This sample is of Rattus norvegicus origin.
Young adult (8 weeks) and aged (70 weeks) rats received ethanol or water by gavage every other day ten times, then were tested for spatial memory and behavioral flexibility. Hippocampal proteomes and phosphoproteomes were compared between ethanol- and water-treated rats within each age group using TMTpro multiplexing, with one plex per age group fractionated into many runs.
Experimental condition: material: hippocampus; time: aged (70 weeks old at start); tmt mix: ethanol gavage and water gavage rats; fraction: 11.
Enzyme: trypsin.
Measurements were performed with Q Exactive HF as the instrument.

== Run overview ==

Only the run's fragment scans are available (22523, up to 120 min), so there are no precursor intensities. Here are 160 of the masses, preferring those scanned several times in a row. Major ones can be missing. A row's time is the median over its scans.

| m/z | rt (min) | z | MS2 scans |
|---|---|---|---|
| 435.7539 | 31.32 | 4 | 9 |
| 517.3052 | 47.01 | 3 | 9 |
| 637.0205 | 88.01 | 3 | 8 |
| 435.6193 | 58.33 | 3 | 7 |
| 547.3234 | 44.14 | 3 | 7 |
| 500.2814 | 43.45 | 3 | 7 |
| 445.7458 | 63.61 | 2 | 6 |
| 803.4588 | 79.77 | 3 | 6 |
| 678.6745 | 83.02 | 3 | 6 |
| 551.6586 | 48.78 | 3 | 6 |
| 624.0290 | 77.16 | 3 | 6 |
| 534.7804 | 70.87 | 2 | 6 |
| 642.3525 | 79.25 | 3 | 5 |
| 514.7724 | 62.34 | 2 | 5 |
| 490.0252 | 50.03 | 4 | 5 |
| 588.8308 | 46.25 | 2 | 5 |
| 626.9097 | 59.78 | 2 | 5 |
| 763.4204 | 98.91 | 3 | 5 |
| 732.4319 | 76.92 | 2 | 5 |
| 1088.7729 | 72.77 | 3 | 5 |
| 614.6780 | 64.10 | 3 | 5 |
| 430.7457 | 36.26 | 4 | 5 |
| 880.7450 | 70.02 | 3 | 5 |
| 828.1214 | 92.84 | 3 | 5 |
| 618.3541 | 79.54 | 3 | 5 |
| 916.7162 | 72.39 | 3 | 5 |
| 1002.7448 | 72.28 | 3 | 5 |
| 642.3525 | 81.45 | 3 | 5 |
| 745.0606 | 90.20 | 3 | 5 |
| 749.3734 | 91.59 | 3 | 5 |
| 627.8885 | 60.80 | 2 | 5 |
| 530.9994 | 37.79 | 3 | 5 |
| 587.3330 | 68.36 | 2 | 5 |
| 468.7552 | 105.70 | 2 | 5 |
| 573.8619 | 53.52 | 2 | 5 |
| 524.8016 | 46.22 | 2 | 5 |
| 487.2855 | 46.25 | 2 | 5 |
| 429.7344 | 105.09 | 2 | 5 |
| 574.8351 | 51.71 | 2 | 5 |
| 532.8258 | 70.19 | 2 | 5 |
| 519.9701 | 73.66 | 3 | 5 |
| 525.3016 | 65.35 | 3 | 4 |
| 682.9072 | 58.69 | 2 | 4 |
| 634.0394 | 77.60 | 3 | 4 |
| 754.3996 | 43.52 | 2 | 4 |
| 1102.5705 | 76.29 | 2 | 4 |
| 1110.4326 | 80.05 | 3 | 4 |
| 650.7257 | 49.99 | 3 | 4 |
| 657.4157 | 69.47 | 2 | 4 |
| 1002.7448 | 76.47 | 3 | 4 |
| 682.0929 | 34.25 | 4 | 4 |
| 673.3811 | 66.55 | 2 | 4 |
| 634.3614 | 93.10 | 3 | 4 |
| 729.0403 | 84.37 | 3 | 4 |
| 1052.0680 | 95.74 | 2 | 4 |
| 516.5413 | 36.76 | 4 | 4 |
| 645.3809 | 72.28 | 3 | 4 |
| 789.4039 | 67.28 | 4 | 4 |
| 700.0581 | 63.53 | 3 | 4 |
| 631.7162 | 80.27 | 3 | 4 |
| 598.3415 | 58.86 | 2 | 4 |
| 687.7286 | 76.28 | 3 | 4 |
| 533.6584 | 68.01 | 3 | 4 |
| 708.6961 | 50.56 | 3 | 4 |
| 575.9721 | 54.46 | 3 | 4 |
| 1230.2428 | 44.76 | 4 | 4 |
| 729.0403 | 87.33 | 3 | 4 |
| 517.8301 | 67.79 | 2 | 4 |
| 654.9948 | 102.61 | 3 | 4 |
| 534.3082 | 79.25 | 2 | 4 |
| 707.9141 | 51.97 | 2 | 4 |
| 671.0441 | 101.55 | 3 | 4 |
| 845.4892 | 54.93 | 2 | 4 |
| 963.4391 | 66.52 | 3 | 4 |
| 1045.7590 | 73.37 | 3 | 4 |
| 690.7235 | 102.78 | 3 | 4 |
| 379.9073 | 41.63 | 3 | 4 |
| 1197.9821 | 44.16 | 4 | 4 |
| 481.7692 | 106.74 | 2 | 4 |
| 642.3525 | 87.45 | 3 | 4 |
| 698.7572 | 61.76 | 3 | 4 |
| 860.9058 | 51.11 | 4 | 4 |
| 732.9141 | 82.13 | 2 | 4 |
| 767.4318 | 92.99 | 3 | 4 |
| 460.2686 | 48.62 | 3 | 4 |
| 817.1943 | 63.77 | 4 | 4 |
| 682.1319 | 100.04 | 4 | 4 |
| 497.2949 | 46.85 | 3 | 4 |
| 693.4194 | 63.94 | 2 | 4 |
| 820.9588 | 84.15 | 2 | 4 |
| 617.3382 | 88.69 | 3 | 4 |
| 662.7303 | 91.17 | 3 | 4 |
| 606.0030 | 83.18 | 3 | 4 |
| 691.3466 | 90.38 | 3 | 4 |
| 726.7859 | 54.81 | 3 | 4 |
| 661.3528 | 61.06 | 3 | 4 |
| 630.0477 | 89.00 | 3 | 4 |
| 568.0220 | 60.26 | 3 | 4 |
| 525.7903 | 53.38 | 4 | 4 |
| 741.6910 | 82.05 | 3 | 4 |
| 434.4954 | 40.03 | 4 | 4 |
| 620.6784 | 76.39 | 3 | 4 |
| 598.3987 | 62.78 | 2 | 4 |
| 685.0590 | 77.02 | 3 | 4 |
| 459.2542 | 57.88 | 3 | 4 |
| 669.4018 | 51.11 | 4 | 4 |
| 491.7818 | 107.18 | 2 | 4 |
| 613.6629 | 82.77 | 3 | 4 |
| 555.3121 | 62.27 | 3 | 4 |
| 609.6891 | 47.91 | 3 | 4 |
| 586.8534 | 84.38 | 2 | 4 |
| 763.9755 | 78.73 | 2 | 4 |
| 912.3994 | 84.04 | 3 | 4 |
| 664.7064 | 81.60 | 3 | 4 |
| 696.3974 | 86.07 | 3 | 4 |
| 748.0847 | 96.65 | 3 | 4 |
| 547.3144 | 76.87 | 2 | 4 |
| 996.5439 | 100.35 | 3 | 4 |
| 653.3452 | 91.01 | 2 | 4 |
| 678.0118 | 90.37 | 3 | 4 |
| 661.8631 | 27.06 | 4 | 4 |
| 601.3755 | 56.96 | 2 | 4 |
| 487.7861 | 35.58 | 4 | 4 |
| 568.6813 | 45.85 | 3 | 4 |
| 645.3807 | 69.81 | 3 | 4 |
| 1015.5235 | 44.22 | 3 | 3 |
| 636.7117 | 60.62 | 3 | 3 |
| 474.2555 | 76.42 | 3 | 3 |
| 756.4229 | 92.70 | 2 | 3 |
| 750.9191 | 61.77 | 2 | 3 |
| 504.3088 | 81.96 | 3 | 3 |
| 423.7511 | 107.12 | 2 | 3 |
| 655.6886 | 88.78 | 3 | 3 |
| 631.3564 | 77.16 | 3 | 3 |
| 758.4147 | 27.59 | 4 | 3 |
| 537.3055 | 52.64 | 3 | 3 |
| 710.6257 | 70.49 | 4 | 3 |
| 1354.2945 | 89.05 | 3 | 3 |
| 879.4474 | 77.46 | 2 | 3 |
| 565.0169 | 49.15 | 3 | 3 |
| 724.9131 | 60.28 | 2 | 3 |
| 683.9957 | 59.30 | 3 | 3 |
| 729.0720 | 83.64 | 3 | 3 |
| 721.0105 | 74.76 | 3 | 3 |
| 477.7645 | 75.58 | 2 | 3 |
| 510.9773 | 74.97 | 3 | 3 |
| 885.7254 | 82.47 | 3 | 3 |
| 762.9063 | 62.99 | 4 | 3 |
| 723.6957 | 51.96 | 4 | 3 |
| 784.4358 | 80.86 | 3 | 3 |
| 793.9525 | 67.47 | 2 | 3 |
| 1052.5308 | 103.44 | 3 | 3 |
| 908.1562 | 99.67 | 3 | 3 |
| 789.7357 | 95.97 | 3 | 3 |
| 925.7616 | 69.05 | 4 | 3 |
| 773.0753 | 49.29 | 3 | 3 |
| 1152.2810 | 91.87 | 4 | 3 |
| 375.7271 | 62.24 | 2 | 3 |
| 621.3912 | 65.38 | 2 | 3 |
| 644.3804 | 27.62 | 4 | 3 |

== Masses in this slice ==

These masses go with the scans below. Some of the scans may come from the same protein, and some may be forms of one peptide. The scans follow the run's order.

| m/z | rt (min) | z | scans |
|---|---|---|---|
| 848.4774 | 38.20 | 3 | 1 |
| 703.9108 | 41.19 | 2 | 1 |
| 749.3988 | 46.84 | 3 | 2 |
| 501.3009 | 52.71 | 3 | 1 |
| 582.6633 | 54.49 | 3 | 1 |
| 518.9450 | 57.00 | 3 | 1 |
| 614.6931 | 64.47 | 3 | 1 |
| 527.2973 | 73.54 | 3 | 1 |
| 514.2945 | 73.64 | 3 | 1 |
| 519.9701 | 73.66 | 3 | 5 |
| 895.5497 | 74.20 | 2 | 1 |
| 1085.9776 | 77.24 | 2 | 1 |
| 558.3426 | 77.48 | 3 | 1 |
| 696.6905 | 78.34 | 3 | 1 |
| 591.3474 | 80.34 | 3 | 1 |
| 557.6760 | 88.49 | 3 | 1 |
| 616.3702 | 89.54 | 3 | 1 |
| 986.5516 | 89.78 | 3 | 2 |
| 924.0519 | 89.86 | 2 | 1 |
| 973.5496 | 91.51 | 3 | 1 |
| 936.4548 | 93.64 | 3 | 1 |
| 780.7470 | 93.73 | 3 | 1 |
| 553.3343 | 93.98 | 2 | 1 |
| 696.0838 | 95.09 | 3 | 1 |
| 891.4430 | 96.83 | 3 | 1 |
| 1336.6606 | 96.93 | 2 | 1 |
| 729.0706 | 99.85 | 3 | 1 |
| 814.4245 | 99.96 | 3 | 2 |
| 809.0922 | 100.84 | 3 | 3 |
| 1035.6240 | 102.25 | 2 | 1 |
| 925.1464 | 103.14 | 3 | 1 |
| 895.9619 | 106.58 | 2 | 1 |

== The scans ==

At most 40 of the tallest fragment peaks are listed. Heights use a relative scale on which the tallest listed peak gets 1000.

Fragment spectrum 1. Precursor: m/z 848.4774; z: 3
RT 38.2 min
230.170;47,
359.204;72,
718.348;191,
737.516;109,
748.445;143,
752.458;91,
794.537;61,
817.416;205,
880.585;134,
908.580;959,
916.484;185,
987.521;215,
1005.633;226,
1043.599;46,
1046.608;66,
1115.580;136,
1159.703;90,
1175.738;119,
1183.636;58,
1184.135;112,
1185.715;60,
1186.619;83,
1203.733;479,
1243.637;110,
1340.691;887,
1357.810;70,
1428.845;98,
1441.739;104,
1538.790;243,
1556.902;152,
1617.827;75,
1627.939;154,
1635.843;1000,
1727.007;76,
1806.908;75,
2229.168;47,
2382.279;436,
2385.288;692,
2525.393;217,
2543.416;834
ID: [+304.2071]-K[+304.2071]GNPPTPGAQAVVGSSQPSR (confidence 99%)
Source protein: RING-type E3 ubiquitin transferase (Zfp598, D3ZR64)
Labelled peaks: 359.204: y3, 718.348: y7, 737.516: b1, 794.537: b2, 817.416: y8, 880.585: a3, 908.580: b3, 916.484: y9, 987.521: y10, 1005.633: b4, 1115.580: y11, 1175.738: a6, 1185.715: b6-H2O, 1186.619: y12, 1203.733: b6, 1243.637: y13, 1340.691: y14, 1357.810: b8, 1428.845: b9, 1441.739: y15, 1538.790: y16, 1556.902: b10, 1617.827: y17-H2O, 1627.939: b11, 1635.843: y17, 1727.007: b12, 1806.908: y19, 2543.416: precursor

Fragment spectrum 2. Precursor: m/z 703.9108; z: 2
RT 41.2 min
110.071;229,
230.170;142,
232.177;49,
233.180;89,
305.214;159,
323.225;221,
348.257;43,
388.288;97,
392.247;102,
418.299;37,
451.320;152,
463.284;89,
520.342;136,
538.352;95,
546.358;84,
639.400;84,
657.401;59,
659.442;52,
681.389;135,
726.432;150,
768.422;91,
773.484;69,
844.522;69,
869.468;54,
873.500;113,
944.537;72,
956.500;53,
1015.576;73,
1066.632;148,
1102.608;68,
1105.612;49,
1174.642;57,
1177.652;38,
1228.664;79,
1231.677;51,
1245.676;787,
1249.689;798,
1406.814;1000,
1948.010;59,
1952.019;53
ID: [+304.2071]-SAAFSTSK[+304.2071] (confidence 99%)
Source protein: Synergin gamma (Synrg, Q9JKC9)
Labelled peaks: 305.214: whole tag, 392.247: b1, 451.320: y1, 463.284: b2, 520.342: y2-H2O, 538.352: y2, 639.400: y3, 681.389: b4, 726.432: y4, 768.422: b5, 869.468: b6, 873.500: y5, 944.537: y6, 956.500: b7, 1015.576: y7, 1406.814: precursor

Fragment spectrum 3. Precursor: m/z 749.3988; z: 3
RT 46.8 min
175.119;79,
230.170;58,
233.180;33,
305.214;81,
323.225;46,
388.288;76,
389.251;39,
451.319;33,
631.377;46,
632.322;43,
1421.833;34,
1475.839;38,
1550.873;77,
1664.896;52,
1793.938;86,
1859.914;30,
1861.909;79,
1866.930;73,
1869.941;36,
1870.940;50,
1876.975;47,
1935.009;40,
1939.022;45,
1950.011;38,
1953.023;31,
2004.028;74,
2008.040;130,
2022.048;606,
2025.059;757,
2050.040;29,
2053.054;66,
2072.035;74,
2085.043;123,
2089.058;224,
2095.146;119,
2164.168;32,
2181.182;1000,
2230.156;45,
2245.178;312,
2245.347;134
ID: [+304.2071]-M[+15.9949]EDETQK[+304.2071]ELETLR (confidence 90%)
Source protein: a variant or close relative of Phosphatidylinositol transfer protein beta isoform (Pitpnb, P53812)
Labelled peaks: 175.119: y1, 305.214: whole tag, 389.251: y3, 631.377: y5, 632.322: b3-CH4SO, 1421.833: y9, 1550.873: y10, 1664.896: b9-CH4SO, 1793.938: b10-CH4SO

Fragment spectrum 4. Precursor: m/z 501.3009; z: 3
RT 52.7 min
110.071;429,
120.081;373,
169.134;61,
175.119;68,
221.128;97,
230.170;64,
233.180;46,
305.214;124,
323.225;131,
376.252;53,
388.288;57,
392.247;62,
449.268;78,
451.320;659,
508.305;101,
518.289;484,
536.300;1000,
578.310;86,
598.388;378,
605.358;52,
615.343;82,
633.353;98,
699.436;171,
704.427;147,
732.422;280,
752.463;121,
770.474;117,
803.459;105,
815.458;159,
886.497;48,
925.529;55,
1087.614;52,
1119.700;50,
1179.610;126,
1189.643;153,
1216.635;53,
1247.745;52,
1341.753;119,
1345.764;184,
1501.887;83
ID: [+304.2071]-SGSPVATFK[+304.2071] (confidence 99%)
Source protein: Glutamate-rich WD repeat-containing protein 1 (Grwd1, Q5XI13)
Labelled peaks: 120.081: Imm-F, 305.214: whole tag, 392.247: b1, 449.268: b2, 451.320: y1, 508.305: a3, 518.289: b3-H2O, 536.300: b3, 598.388: y2, 605.358: a4, 615.343: b4-H2O, 633.353: b4, 699.436: y3, 704.427: a5, 732.422: b5, 752.463: y4-H2O, 770.474: y4, 803.459: b6, 886.497: b7-H2O, 1501.887: precursor

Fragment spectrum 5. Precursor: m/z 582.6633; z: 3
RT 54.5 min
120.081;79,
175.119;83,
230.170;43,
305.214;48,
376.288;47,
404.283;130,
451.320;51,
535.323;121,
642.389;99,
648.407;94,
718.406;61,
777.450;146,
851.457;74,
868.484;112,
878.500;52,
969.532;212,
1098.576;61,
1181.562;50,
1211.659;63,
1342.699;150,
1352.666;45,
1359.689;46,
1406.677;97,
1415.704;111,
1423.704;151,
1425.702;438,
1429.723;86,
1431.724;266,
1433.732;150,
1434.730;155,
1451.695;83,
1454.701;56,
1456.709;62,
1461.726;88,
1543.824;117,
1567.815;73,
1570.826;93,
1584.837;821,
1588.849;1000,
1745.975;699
ID: [+304.2071]-VMVW[+31.9898]NLDTK[+304.2071] (confidence 25%)
Source protein: Coronin (Coro2a, A0A0G2QC56), if the peptide is right
Labelled peaks: 305.214: whole tag, 376.288: a1, 404.283: b1, 451.320: y1, 535.323: b2, 1211.659: y7, 1342.699: y8, 1745.975: precursor

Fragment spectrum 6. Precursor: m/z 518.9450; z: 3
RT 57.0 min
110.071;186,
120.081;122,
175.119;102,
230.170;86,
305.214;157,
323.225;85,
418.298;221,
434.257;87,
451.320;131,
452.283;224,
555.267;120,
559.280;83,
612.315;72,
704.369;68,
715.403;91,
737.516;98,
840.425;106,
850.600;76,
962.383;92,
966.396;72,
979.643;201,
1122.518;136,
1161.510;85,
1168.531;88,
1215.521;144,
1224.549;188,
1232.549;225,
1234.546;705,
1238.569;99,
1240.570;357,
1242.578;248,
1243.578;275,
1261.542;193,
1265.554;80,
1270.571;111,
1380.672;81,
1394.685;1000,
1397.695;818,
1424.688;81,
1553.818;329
ID: unknown

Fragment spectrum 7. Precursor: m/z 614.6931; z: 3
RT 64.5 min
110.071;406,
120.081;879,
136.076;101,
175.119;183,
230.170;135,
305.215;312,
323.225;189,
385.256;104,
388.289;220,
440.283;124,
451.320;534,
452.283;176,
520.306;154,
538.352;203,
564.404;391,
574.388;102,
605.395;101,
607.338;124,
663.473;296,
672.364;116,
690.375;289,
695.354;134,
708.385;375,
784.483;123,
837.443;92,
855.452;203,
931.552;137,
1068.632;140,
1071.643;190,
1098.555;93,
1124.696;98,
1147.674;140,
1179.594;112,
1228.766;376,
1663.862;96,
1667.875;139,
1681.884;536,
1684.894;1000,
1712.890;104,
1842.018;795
ID: [+304.2071]-TNSTFN[-17.0265]QVVLK[+304.2071] (confidence 40%); [+304.2071]-TNSTFNQ[-17.0265]VVLK[+304.2071] (confidence 30%)
The site of the modification is ambiguous.
Source protein: Large ribosomal subunit protein eL18 (Rpl18, P12001), if the peptide is right
Labelled peaks under the best match: 120.081: Imm-F, 305.215: whole tag, 451.320: y1, 520.306: b2, 564.404: y2, 607.338: b3, 663.473: y3, 690.375: b4-H2O, 708.385: b4, 837.443: b5-H2O, 855.452: b5, 1179.594: b8

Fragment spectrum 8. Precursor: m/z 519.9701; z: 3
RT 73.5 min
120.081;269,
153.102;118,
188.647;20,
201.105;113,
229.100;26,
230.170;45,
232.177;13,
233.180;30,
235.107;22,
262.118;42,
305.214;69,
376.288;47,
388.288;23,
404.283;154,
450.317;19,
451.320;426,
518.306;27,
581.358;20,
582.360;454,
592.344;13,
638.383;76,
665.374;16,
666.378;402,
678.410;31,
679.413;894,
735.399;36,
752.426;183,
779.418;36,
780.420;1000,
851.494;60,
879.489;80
ID: [+304.2071]-VDFNVPMK[+304.2071] (confidence 99%)
Source protein: Phosphoglycerate kinase 1 (Pgk1, P16617)
Labelled peaks: 120.081: Imm-F, 201.105: internal PM-CO, 229.100: internal PM, 262.118: internal FN, 305.214: whole tag, 376.288: a1, 404.283: b1, 451.320: y1, 582.360: y2, 638.383: a3, 666.378: b3, 679.413: y3, 752.426: a4, 780.420: b4, 851.494: a5, 879.489: b5

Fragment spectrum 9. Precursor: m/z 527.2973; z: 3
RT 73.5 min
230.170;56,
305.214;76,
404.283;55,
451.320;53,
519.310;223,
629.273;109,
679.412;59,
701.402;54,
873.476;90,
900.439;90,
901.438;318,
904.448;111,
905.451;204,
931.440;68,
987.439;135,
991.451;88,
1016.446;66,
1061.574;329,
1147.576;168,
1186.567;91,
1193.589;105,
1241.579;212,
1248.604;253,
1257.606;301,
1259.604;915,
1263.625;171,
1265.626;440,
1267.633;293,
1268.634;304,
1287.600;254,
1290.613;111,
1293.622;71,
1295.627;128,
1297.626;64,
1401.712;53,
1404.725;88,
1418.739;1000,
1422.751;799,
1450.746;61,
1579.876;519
ID: no confident match

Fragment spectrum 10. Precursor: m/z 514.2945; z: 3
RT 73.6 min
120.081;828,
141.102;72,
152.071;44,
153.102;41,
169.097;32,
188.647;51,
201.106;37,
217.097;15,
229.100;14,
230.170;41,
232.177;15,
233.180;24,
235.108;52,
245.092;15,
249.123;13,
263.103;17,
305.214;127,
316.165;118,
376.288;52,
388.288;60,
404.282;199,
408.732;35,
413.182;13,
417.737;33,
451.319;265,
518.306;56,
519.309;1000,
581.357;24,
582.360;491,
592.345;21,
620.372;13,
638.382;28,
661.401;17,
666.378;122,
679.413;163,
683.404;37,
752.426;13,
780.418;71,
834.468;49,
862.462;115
ID: [+304.2071]-VDFN[-17.0265]VPMK[+304.2071] (confidence 40%)
Source protein: Phosphoglycerate kinase 1 (Pgk1, P16617), if the peptide is right
Labelled peaks: 120.081: Imm-F, 201.106: internal PM-CO, 217.097: internal FN[-17.0265]-CO, 229.100: internal PM, 235.108: internal DF-CO, 245.092: internal FN[-17.0265], 263.103: internal DF, 305.214: whole tag, 376.288: a1, 404.282: b1, 451.319: y1, 519.309: b2, 582.360: y2, 638.382: a3, 661.401: y3-H2O, 666.378: b3, 679.413: y3, 834.468: a5, 862.462: b5

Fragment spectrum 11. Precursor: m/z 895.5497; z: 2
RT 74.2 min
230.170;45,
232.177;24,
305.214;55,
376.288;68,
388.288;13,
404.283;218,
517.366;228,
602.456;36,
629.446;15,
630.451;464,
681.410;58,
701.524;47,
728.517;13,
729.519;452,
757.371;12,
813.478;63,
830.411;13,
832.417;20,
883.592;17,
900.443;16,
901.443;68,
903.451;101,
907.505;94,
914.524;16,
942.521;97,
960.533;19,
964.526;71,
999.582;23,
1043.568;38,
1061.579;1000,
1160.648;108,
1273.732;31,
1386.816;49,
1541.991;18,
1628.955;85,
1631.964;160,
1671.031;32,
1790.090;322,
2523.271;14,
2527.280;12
ID: [+304.2071]-VLLVPGPEK[+304.2071]ET (confidence 99%)
Source protein: Synaptic vesicle membrane protein VAT-1 homolog (Vat1, Q3MIE4)
Labelled peaks: 305.214: whole tag, 376.288: a1, 404.283: b1, 517.366: b2, 602.456: a3, 630.451: b3, 681.410: y3, 701.524: a4, 729.519: b4, 813.478: internal PGPEK[+304.2071], 883.592: b6, 907.505: y5, 942.521: internal PGPEK[+304.2071]E, 964.526: y6, 1043.568: y7-H2O, 1061.579: y7, 1160.648: y8, 1273.732: y9, 1386.816: y10, 1541.991: b9, 1671.031: b10, 1790.090: precursor

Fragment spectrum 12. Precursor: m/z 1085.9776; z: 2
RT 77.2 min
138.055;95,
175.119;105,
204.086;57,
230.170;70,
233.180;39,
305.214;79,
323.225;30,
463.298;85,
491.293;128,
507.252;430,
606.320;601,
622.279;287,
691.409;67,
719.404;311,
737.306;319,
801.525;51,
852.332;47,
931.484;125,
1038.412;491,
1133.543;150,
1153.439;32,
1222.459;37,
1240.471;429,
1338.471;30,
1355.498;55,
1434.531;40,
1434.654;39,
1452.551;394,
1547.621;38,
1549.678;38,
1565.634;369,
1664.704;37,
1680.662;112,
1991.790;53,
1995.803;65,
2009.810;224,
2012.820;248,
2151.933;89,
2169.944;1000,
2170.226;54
ID: unassigned

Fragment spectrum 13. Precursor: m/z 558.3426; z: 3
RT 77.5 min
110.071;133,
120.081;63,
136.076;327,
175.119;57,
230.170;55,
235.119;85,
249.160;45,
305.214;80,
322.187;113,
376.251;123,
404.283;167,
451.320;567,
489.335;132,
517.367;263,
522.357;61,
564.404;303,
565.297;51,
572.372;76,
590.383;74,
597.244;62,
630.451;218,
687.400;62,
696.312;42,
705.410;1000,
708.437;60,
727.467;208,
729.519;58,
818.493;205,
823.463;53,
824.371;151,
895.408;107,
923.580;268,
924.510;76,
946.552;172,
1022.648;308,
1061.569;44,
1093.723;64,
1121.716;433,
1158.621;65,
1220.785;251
ID: [+304.2071]-ALTDLQYIK[+304.2071] (confidence 99%)
Source protein: Metal transporter CNNM4 (Cnnm4, P0C588)
Labelled peaks: 136.076: Imm-Y, 305.214: whole tag, 376.251: b1, 451.320: y1, 489.335: b2, 564.404: y2, 572.372: b3-H2O, 590.383: b3, 687.400: b4-H2O, 705.410: b4, 727.467: y3, 818.493: b5, 946.552: b6

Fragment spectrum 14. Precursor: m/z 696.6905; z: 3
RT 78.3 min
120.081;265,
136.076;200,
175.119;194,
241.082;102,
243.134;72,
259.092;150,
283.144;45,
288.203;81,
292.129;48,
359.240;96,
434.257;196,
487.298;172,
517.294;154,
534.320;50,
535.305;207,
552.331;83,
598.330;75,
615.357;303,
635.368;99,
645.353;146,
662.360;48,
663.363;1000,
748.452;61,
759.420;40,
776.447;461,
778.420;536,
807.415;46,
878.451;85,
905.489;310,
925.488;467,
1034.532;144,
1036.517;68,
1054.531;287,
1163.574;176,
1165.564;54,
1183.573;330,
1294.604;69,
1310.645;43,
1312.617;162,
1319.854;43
ID: [+304.2071]-ETQLEEEFYQQALR (confidence 99%)
Source protein: Serine--tRNA ligase, mitochondrial (Sars2, D3ZM09)
Labelled peaks: 120.081: Imm-F, 136.076: Imm-Y, 175.119: y1, 241.082: internal EE-H2O, 243.134: internal LE, 259.092: internal EE, 288.203: y2, 292.129: internal YQ, 359.240: y3, 434.257: b1, 487.298: y4, 517.294: b2-H2O, 535.305: b2, 598.330: y5-NH3, 615.357: y5, 635.368: a3, 645.353: b3-H2O, 663.363: b3, 748.452: a4, 759.420: b4-NH3, 776.447: b4, 778.420: y6, 905.489: b5, 925.488: y7, 1034.532: b6, 1036.517: y8-H2O, 1054.531: y8, 1163.574: b7, 1165.564: y9-H2O, 1183.573: y9, 1294.604: y10-H2O, 1310.645: b8, 1312.617: y10

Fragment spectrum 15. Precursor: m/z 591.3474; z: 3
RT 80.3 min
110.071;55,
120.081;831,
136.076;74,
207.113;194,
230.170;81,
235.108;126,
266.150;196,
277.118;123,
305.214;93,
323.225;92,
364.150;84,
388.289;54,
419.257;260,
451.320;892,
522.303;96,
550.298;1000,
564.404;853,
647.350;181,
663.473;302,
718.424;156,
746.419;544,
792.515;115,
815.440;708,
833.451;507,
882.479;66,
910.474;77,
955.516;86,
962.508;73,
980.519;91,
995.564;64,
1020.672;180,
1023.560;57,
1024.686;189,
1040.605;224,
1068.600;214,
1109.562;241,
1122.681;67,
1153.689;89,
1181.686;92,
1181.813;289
ID: [+304.2071]-NMPVSFEVIK[+304.2071] (confidence 99%)
Source protein: Double-stranded RNA-binding protein Staufen homolog 2 (Stau2, Q68SB1)
Labelled peaks: 120.081: Imm-F, 207.113: internal SF-CO, 235.108: internal SF, 277.118: internal FE, 305.214: whole tag, 364.150: internal SFE, 419.257: b1, 451.320: y1, 522.303: a2, 550.298: b2, 564.404: y2, 647.350: b3, 663.473: y3, 718.424: a4, 746.419: b4, 792.515: y4, 815.440: b5-H2O, 833.451: b5, 962.508: b6-H2O, 980.519: b6, 1109.562: b7

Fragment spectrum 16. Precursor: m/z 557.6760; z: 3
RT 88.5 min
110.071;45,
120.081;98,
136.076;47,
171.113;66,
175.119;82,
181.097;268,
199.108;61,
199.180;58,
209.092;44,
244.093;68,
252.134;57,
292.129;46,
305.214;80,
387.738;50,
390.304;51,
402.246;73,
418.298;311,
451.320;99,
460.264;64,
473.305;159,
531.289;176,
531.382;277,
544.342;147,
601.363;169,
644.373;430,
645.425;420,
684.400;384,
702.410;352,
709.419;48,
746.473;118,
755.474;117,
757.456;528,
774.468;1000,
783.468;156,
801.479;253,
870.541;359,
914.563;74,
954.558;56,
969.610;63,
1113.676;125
ID: [+304.2071]-PAAGTVILLENLR (confidence 99%)
Source protein: Phosphoglycerate kinase 1 (Pgk1, P16617)
Labelled peaks: 175.119: y1, 244.093: internal EN, 305.214: whole tag, 402.246: y3, 473.305: b2, 531.289: y4, 544.342: b3, 601.363: b4, 644.373: y5, 684.400: b5-H2O, 702.410: b5, 757.456: y6, 783.468: b6-H2O, 801.479: b6, 870.541: y7, 914.563: b7, 969.610: y8

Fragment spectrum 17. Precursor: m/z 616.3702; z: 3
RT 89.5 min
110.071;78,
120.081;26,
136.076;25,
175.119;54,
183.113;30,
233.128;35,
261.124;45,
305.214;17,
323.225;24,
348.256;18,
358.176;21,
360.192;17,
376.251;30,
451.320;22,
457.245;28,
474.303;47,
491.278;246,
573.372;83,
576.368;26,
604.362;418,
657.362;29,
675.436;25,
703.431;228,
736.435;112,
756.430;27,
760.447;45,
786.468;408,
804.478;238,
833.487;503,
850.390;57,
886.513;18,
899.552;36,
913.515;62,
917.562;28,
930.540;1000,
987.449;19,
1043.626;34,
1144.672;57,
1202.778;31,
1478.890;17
ID: [+304.2071]-ADLVTLPPYVTVVR (confidence 99%)
Source protein: Leucine rich repeat containing 47 (Lrrc47, F1LT49)
Labelled peaks: 136.076: Imm-Y, 175.119: y1, 233.128: internal PY-CO, 261.124: internal PY, 305.214: whole tag, 348.256: a1, 358.176: internal PPY, 360.192: internal PYV, 376.251: b1, 457.245: internal PPYV, 474.303: y4, 491.278: b2, 573.372: y5, 576.368: a3, 604.362: b3, 657.362: internal PPYVTV, 675.436: a4, 703.431: b4, 736.435: y6, 786.468: b5-H2O, 804.478: b5, 833.487: y7, 899.552: b6-H2O, 913.515: y8-NH3, 917.562: b6, 930.540: y8, 1043.626: y9, 1144.672: y10

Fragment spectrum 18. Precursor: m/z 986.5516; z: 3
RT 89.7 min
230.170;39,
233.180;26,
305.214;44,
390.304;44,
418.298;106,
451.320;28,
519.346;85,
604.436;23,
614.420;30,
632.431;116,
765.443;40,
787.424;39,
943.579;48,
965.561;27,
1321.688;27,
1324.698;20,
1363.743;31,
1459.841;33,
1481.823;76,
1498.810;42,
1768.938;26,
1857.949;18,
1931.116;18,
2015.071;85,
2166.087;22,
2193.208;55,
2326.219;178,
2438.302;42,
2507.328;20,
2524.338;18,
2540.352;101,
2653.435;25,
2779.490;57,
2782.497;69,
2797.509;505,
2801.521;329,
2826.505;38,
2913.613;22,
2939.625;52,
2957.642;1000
ID: [+304.2071]-ITLPVDFVTADK[+304.2071]FDENAK[+304.2071] + a sodium ion in place of a proton (+21.982 Da) (site open) (confidence 90%)
Source protein: Phosphoglycerate kinase 1 (Pgk1, P16617)
Labelled peaks: 305.214: whole tag, 390.304: a1, 418.298: b1, 451.320: y1, 519.346: b2, 604.436: a3, 614.420: b3-H2O, 632.431: b3, 765.443: y4, 943.579: b6, 1459.841: y7, 1498.810: b11, 1768.938: y10, 1931.116: b12, 2015.071: y12, 2193.208: b14, 2326.219: y15, 2507.328: b17, 2540.352: y17, 2957.642: precursor

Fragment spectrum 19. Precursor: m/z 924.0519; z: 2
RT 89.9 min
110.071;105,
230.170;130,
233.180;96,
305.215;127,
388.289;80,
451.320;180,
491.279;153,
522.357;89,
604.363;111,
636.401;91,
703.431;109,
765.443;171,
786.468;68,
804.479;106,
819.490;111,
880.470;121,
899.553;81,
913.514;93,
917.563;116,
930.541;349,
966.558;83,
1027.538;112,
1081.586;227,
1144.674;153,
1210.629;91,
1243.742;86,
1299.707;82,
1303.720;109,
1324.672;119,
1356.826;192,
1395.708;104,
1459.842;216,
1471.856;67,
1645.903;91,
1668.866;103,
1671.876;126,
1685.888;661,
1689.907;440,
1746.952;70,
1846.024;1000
The same neutral mass as scan 17, at another charge and at about the same time. The peaks in common include that scan's b2, b3, b4, b5, b6, y8 and y10.
ID: [+304.2071]-ADLVTLPPYVTVVR (confidence 90%)
Source protein: Leucine rich repeat containing 47 (Lrrc47, F1LT49)
Labelled peaks: 305.215: whole tag, 491.279: b2, 604.363: b3, 703.431: b4, 786.468: b5-H2O, 804.479: b5, 899.553: b6-H2O, 913.514: y8-NH3, 917.563: b6, 930.541: y8, 1144.674: y10, 1243.742: y11, 1356.826: y12, 1471.856: y13

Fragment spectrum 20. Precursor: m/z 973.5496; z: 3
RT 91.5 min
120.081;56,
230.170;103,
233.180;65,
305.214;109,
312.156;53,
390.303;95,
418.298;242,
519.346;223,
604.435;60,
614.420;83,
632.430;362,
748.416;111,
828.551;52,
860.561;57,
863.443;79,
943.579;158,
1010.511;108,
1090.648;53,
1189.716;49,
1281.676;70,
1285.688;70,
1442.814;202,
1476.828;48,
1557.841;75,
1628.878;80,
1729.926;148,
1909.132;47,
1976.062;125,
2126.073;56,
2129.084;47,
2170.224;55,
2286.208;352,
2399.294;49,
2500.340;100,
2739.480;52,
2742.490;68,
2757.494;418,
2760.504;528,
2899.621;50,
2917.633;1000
Relative to scan 18, the neutral mass is about 39.01 Da lighter. Recurring here: that scan's b1, b2, b3 and b6. Moved by the same mass: that scan's y10 to 1729.926, y12 to 1976.062.
ID: [+304.2071]-ITLPVDFVTADK[+304.2071]FDEN[-17.0265]AK[+304.2071] (confidence 70%)
Source protein: Phosphoglycerate kinase 1 (Pgk1, P16617), if the peptide is right
Labelled peaks: 120.081: Imm-F, 305.214: whole tag, 312.156: internal PVD, 390.303: a1, 418.298: b1, 519.346: b2, 604.435: a3, 614.420: b3-H2O, 632.430: b3, 748.416: y4, 828.551: b5, 863.443: y5, 943.579: b6, 1010.511: y6, 1090.648: b7, 1189.716: b8, 1442.814: y7, 1476.828: b11, 1557.841: y8, 1628.878: y9, 1729.926: y10, 1909.132: b12, 1976.062: y12

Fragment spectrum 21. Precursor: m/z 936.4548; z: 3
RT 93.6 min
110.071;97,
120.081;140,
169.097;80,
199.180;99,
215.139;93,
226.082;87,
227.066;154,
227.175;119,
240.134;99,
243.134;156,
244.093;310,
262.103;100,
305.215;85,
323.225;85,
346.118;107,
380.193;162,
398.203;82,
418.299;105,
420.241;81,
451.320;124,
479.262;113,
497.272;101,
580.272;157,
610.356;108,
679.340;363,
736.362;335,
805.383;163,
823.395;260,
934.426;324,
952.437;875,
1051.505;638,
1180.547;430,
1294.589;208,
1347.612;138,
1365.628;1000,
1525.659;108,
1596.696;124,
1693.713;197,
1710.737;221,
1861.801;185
ID: [+304.2071]-DC[+57.0215]VGSEVENAC[+57.0215]ANPAAGTVILLEN (confidence 99%)
Source protein: Phosphoglycerate kinase 1 (Pgk1, P16617)
Labelled peaks: 169.097: internal PA, 199.180: internal IL-CO, 215.139: internal LE-CO, 227.175: internal IL, 240.134: internal PAA, 243.134: internal LE, 244.093: y2-H2O, 262.103: y2, 305.215: whole tag, 346.118: internal NAC[+57.0215], 398.203: internal PAAGT, 420.241: b1, 497.272: internal PAAGTV, 580.272: b2, 679.340: b3, 736.362: b4, 805.383: b5-H2O, 823.395: b5, 934.426: b6-H2O, 952.437: b6, 1051.505: b7, 1180.547: b8, 1294.589: b9, 1347.612: b10-H2O, 1365.628: b10, 1525.659: b11, 1596.696: b12, 1693.713: b13-NH3, 1710.737: b13, 1861.801: b15-NH3

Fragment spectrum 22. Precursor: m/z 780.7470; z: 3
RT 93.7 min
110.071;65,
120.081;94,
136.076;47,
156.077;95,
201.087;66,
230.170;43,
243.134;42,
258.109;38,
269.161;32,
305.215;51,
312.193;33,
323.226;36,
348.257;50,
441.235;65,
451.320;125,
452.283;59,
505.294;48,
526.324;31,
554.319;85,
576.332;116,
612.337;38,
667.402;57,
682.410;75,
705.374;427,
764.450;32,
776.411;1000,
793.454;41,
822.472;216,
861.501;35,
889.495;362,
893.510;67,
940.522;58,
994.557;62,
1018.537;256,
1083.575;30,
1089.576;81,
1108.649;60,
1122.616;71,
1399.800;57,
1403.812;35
ID: [+304.2071]-EAAEAIEAEGATAPLTELLH (confidence 99%)
Source protein: Catenin beta-1 (Ctnnb1, Q9WU82)
Labelled peaks: 110.071: Imm-H, 156.077: y1, 201.087: internal AE, 243.134: internal IE, 258.109: internal AEG, 269.161: y2, 305.215: whole tag, 312.193: internal PLT, 441.235: internal PLTE, 505.294: b2, 554.319: internal PLTEL, 576.332: b3, 612.337: y5, 667.402: internal PLTELL, 705.374: b4, 776.411: b5, 822.472: y7, 861.501: a6, 889.495: b6, 893.510: y8, 994.557: y9, 1018.537: b7, 1089.576: b8, 1122.616: y11

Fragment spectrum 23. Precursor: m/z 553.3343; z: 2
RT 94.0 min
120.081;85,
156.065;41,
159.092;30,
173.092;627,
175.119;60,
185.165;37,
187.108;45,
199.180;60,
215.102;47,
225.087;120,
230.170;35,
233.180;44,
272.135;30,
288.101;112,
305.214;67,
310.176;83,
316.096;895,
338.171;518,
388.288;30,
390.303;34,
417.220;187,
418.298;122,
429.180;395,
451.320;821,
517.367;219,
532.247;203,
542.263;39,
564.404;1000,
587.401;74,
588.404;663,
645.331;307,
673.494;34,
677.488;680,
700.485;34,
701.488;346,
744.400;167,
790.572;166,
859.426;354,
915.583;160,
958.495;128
ID: no peptide assigned

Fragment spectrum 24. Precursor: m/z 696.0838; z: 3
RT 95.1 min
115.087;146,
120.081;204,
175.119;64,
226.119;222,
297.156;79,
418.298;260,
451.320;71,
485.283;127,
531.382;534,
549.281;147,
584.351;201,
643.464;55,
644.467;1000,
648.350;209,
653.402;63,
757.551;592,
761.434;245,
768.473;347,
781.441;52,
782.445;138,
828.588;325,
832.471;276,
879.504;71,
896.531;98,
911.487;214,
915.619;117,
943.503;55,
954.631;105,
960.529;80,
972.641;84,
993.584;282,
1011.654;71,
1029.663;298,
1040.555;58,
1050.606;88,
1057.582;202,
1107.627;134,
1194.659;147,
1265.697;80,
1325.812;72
ID: [+304.2071]-LIILASGGPQALVNIM[+15.9949]R (confidence 99%)
Source protein: Catenin beta-1 (Ctnnb1, Q9WU82)
Labelled peaks: 175.119: y1, 226.119: internal PQ, 297.156: internal PQA, 418.298: b1, 485.283: y4-CH4SO, 531.382: b2, 549.281: y4, 584.351: y5-CH4SO, 644.467: b3, 648.350: y5, 757.551: b4, 761.434: y6, 768.473: y7-CH4SO, 828.588: b5, 832.471: y7, 896.531: y8-CH4SO, 915.619: b6, 943.503: y8-NH3, 954.631: b7-H2O, 960.529: y8, 972.641: b7, 993.584: y9-CH4SO, 1011.654: b8-H2O, 1029.663: b8, 1040.555: y9-NH3, 1050.606: y10-CH4SO, 1057.582: y9, 1107.627: y11-CH4SO, 1194.659: y12-CH4SO, 1265.697: y13-CH4SO, 1325.812: b11

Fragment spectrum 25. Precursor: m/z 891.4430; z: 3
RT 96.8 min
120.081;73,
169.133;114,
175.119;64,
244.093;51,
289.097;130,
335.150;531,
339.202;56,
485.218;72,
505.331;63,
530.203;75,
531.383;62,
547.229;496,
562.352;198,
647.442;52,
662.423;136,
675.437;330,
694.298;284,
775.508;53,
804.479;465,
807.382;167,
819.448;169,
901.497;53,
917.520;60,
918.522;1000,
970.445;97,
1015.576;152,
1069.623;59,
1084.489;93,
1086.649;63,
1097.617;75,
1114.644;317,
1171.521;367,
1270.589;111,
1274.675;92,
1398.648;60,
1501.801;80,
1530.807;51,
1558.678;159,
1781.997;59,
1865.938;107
ID: [+304.2071]-SLGIENPVC[+57.0215]QVSNYLFPDC[+57.0215]R (confidence 99%)
Source protein: Malonyl-CoA-acyl carrier protein transacylase (Mcat, D3ZPF2)
Labelled peaks: 120.081: Imm-F, 175.119: y1, 244.093: internal EN, 289.097: internal C[+57.0215]Q, 335.150: y2, 485.218: internal PVC[+57.0215]Q, 505.331: b2, 530.203: y4-NH3, 547.229: y4, 562.352: b3, 647.442: a4, 675.437: b4, 694.298: y5, 804.479: b5, 807.382: y6, 901.497: b6-NH3, 918.522: b6, 970.445: y7, 1015.576: b7, 1084.489: y8, 1086.649: a8, 1097.617: b8-NH3, 1114.644: b8, 1171.521: y9, 1270.589: y10, 1274.675: b9, 1398.648: y11, 1501.801: b11, 1558.678: y12, 1865.938: b14

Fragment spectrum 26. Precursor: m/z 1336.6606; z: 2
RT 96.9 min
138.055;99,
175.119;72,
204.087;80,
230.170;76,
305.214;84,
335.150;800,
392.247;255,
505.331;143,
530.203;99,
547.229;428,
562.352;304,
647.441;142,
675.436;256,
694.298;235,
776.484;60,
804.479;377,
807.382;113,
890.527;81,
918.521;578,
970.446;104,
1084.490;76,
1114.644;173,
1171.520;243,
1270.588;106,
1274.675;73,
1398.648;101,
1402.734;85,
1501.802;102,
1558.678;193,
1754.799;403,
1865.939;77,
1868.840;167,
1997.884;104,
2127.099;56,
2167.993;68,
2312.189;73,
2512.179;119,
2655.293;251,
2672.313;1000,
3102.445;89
The same neutral mass as scan 25, at another charge and at about the same time. The peaks in common include that scan's y5, y6, y7, y8, y9, y10, y11 and y12.
ID: [+304.2071]-SLGIENPVC[+57.0215]QVSNYLFPDC[+57.0215]R (confidence 99%)
Source protein: Malonyl-CoA-acyl carrier protein transacylase (Mcat, D3ZPF2)
Labelled peaks: 175.119: y1, 305.214: whole tag, 335.150: y2, 392.247: b1, 505.331: b2, 530.203: y4-NH3, 547.229: y4, 562.352: b3, 647.441: a4, 675.436: b4, 694.298: y5, 776.484: a5, 804.479: b5, 807.382: y6, 890.527: a6, 918.521: b6, 970.446: y7, 1084.490: y8, 1114.644: b8, 1171.520: y9, 1270.588: y10, 1274.675: b9, 1398.648: y11, 1402.734: b10, 1501.802: b11, 1558.678: y12, 1754.799: y14, 1865.939: b14, 1868.840: y15, 1997.884: y16, 2167.993: y18, 2672.313: precursor

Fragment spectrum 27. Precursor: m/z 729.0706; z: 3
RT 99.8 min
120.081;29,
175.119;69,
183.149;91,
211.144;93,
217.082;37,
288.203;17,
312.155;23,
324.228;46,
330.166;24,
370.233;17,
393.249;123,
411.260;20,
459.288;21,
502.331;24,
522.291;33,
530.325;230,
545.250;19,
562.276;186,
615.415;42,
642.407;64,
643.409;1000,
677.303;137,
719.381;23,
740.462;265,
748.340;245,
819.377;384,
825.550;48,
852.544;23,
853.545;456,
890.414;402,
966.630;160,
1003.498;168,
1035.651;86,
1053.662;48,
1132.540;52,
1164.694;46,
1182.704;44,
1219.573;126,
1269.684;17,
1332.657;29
ID: [+304.2071]-PGALPLLSELAAADNC[+57.0215]LR (confidence 99%)
Source protein: Leucine rich repeat containing 47 (Lrrc47, F1LT49)
Labelled peaks: 175.119: y1, 183.149: internal LP-CO, 211.144: internal LP, 217.082: internal SE, 288.203: y2, 312.155: internal LSE-H2O, 324.228: internal LPL, 330.166: internal LSE, 411.260: internal PLLS, 459.288: b2, 502.331: a3, 530.325: b3, 545.250: y4-NH3, 562.276: y4, 615.415: a4, 643.409: b4, 677.303: y5, 740.462: b5, 748.340: y6, 819.377: y7, 825.550: a6, 853.545: b6, 890.414: y8, 966.630: b7, 1003.498: y9, 1035.651: b8-H2O, 1053.662: b8, 1132.540: y10, 1164.694: b9-H2O, 1182.704: b9, 1219.573: y11, 1332.657: y12

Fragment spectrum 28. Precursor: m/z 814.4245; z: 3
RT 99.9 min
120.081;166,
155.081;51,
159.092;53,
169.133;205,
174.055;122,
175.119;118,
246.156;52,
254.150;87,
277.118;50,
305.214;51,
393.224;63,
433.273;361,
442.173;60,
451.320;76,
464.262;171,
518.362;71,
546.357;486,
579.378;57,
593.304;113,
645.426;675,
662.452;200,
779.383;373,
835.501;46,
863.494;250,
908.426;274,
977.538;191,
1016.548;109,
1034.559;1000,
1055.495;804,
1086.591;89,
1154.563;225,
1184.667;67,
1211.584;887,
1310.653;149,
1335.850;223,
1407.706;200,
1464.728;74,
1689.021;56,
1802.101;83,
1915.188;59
ID: [+304.2071]-QIVW[+31.9898]NGPVGVFEWEAFAR (confidence 90%)
Source protein: Phosphoglycerate kinase 1 (Pgk1, P16617)
Labelled peaks: 120.081: Imm-F, 155.081: internal GP, 159.092: Imm-W, 175.119: y1, 246.156: y2, 254.150: internal GPV, 277.118: internal FE, 305.214: whole tag, 393.224: y3, 433.273: b1, 464.262: y4, 518.362: a2, 546.357: b2, 593.304: y5, 645.426: b3, 779.383: y6, 835.501: a4, 863.494: b4, 908.426: y7, 977.538: b5, 1016.548: b6-H2O, 1034.559: b6, 1055.495: y8, 1154.563: y9, 1211.584: y10, 1310.653: y11, 1407.706: y12, 1464.728: y13

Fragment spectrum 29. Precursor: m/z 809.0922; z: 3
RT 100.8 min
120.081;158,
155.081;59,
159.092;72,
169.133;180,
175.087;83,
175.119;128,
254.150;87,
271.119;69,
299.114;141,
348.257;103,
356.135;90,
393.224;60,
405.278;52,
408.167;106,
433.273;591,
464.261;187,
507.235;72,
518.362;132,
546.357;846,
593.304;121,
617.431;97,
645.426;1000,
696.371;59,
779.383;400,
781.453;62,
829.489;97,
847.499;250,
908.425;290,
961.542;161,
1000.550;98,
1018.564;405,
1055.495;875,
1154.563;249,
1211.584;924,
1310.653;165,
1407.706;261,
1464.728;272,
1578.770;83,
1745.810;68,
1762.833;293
Against scan 28, the neutral mass is about 16.00 Da lighter. Shared peaks include scan 28's y6, y7, y8, y9, y10, y11, y12 and y13. Moved by the same mass: scan 28's b4 to 847.499, b5 to 961.542, b6 to 1018.564.
ID: [+304.2071]-QIVW[+15.9949]NGPVGVFEWEAFAR (confidence 90%)
Source protein: Phosphoglycerate kinase 1 (Pgk1, P16617)
Labelled peaks: 120.081: Imm-F, 155.081: internal GP, 159.092: Imm-W, 175.119: y1, 254.150: internal GPV, 393.224: y3, 405.278: a1, 433.273: b1, 464.261: y4, 518.362: a2, 546.357: b2, 593.304: y5, 617.431: a3, 645.426: b3, 779.383: y6, 829.489: b4-H2O, 847.499: b4, 908.425: y7, 961.542: b5, 1000.550: b6-H2O, 1018.564: b6, 1055.495: y8, 1154.563: y9, 1211.584: y10, 1310.653: y11, 1407.706: y12, 1464.728: y13, 1578.770: y14, 1762.833: y15-H2O

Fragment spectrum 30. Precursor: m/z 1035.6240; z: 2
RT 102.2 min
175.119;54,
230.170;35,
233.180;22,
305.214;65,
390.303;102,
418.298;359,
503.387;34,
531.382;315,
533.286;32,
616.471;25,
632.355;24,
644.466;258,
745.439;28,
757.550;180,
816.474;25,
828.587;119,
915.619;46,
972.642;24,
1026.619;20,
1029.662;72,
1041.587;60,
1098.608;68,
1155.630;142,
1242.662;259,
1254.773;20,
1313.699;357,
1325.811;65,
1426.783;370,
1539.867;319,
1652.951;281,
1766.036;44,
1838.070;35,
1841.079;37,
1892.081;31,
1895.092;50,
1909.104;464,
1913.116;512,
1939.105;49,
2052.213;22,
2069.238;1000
Against scan 24, this peptide measures about 16.00 Da lighter. Recurring here: scan 24's b3, b4, b5, b6, b7, b8, b11 and y1. Shifted by that mass: scan 24's y4 to 533.286, y5 to 632.355, y6 to 745.439, y7 to 816.474, y9 to 1041.587.
ID: [+304.2071]-LIILASGGPQALVNIMR (confidence 99%)
Source protein: Catenin beta-1 (Ctnnb1, Q9WU82)
Labelled peaks: 175.119: y1, 305.214: whole tag, 390.303: a1, 418.298: b1, 503.387: a2, 531.382: b2, 533.286: y4, 616.471: a3, 632.355: y5, 644.466: b3, 745.439: y6, 757.550: b4, 816.474: y7, 828.587: b5, 915.619: b6, 972.642: b7, 1026.619: precursor-H2O(2+), 1029.662: b8, 1041.587: y9, 1098.608: y10, 1155.630: y11, 1242.662: y12, 1254.773: b10, 1313.699: y13, 1325.811: b11, 1426.783: y14, 1539.867: y15, 1652.951: y16

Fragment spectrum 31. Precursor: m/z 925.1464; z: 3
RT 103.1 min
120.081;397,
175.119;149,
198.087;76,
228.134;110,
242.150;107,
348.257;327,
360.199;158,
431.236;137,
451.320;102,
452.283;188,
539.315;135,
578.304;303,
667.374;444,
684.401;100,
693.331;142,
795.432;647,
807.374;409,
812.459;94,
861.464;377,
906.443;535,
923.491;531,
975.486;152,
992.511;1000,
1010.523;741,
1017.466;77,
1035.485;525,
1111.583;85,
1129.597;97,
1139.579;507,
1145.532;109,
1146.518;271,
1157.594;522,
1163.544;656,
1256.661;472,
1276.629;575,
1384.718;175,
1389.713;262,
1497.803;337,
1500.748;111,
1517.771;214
ID: [+304.2071]-FSQQQSFVQLLQEVNDFAGQR (confidence 99%)
Source protein: Cdc42-interacting protein 4 (Trip10, P97531)
Labelled peaks: 120.081: Imm-F, 175.119: y1, 228.134: internal VQ, 242.150: internal QL, 360.199: y3, 431.236: y4, 452.283: b1, 539.315: b2, 578.304: y5, 667.374: b3, 693.331: y6, 795.432: b4, 807.374: y7, 906.443: y8, 923.491: b5, 992.511: b6-H2O, 1010.523: b6, 1017.466: y9-H2O, 1035.485: y9, 1129.597: a7, 1139.579: b7-H2O, 1145.532: y10-H2O, 1146.518: y10-NH3, 1157.594: b7, 1163.544: y10, 1256.661: b8, 1276.629: y11, 1384.718: b9, 1389.713: y12, 1497.803: b10, 1500.748: y13-NH3, 1517.771: y13

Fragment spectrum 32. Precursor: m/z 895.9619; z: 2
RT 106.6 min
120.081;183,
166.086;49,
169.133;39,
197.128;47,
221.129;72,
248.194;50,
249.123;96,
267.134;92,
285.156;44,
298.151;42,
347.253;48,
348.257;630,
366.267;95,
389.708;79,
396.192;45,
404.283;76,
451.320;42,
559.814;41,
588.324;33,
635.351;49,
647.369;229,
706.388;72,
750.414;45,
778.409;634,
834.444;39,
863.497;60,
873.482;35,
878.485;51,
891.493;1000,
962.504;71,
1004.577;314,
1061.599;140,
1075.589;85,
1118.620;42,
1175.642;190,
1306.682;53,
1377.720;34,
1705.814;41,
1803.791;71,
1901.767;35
ID: [+304.2071]-VNEMIIGGGMAFTF (confidence 99%)
Source protein: Phosphoglycerate kinase 1 (Pgk1, P16617)
Labelled peaks: 120.081: Imm-F, 166.086: y1, 249.123: y2-H2O, 267.134: y2, 285.156: internal IGGG, 396.192: y3-H2O, 404.283: b1, 647.369: b3, 750.414: a4, 778.409: b4, 863.497: a5, 873.482: b5-H2O, 891.493: b5, 1004.577: b6, 1061.599: b7, 1118.620: b8, 1175.642: b9, 1306.682: b10, 1377.720: b11

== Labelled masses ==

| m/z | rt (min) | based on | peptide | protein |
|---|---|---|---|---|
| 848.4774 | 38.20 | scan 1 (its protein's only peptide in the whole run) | [+304.2071]-K[+304.2071]GNPPTPGAQAVVGSSQPSR | Zfp598 (rests on one peptide) |
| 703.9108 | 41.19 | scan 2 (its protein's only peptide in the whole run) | [+304.2071]-SAAFSTSK[+304.2071] | Synrg (rests on one peptide) |
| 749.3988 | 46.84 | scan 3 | [+304.2071]-M[+15.9949]EDETQK[+304.2071]ELETLR | a variant or close relative of Pitpnb |
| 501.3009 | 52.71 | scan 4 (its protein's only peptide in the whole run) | [+304.2071]-SGSPVATFK[+304.2071] | Grwd1 (rests on one peptide) |
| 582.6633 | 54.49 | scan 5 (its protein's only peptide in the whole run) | [+304.2071]-VMVW[+31.9898]NLDTK[+304.2071] (only a guess) | Coro2a, if the peptide is right (rests on one peptide) |
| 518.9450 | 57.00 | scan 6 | unlabelled | - |
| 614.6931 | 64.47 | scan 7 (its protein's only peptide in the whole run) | [+304.2071]-TNSTFN[-17.0265]QVVLK[+304.2071] (only a guess) | Rpl18, if the peptide is right (rests on one peptide) |
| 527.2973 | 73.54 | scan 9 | unlabelled | - |
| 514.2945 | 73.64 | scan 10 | [+304.2071]-VDFN[-17.0265]VPMK[+304.2071] (only a guess) | Pgk1, if the peptide is right |
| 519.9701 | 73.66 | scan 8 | [+304.2071]-VDFNVPMK[+304.2071] | Pgk1 |
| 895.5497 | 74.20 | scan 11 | [+304.2071]-VLLVPGPEK[+304.2071]ET | Vat1 |
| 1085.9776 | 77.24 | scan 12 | unlabelled | - |
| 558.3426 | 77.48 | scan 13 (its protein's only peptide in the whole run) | [+304.2071]-ALTDLQYIK[+304.2071] | Cnnm4 (rests on one peptide) |
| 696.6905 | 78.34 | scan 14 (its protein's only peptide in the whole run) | [+304.2071]-ETQLEEEFYQQALR | Sars2 (rests on one peptide) |
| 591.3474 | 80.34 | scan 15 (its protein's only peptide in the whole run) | [+304.2071]-NMPVSFEVIK[+304.2071] | Stau2 (rests on one peptide) |
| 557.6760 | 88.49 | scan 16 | [+304.2071]-PAAGTVILLENLR | Pgk1 |
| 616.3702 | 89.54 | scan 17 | [+304.2071]-ADLVTLPPYVTVVR | Lrrc47 |
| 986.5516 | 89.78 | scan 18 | [+304.2071]-ITLPVDFVTADK[+304.2071]FDENAK[+304.2071] and a sodium ion in place of a proton (+21.982 Da), position not fixed by the fragments | Pgk1 |
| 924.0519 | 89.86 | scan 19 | [+304.2071]-ADLVTLPPYVTVVR | Lrrc47 |
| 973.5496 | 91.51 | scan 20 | [+304.2071]-ITLPVDFVTADK[+304.2071]FDEN[-17.0265]AK[+304.2071] (uncertain) | Pgk1, if the peptide is right |
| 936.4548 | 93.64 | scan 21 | [+304.2071]-DC[+57.0215]VGSEVENAC[+57.0215]ANPAAGTVILLEN | Pgk1 |
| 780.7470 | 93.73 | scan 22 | [+304.2071]-EAAEAIEAEGATAPLTELLH | Ctnnb1 |
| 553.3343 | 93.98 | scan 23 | unlabelled | - |
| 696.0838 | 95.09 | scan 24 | [+304.2071]-LIILASGGPQALVNIM[+15.9949]R | Ctnnb1 |
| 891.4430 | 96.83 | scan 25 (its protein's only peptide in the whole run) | [+304.2071]-SLGIENPVC[+57.0215]QVSNYLFPDC[+57.0215]R | Mcat (rests on one peptide) |
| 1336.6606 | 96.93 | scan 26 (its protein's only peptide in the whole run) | [+304.2071]-SLGIENPVC[+57.0215]QVSNYLFPDC[+57.0215]R | Mcat (rests on one peptide) |
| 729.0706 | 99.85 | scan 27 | [+304.2071]-PGALPLLSELAAADNC[+57.0215]LR | Lrrc47 |
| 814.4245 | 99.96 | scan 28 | [+304.2071]-QIVW[+31.9898]NGPVGVFEWEAFAR | Pgk1 |
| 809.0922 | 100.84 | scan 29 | [+304.2071]-QIVW[+15.9949]NGPVGVFEWEAFAR | Pgk1 |
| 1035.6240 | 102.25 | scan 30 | [+304.2071]-LIILASGGPQALVNIMR | Ctnnb1 |
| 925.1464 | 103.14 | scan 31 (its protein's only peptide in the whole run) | [+304.2071]-FSQQQSFVQLLQEVNDFAGQR | Trip10 (rests on one peptide) |
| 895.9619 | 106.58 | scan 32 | [+304.2071]-VNEMIIGGGMAFTF | Pgk1 |

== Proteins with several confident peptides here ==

- Scans 8, 16, 18, 21, 28, 29 and 32: 6 peptides of Phosphoglycerate kinase 1 (Pgk1, P16617). These scans cover residues 23-30, 98-123, 231-244, 280-297 and 333-350 of its 417 residues. Scans 10 and 20 may belong here too.
- Scans 17, 19 and 27: 2 peptides of Leucine rich repeat containing 47 (Lrrc47, F1LT49). These scans cover residues 197-214 and 588-601 of its 601 residues.
- Scans 22, 24 and 30: 2 peptides of Catenin beta-1 (Ctnnb1, Q9WU82). These scans cover residues 313-329 and 626-645 of its 781 residues.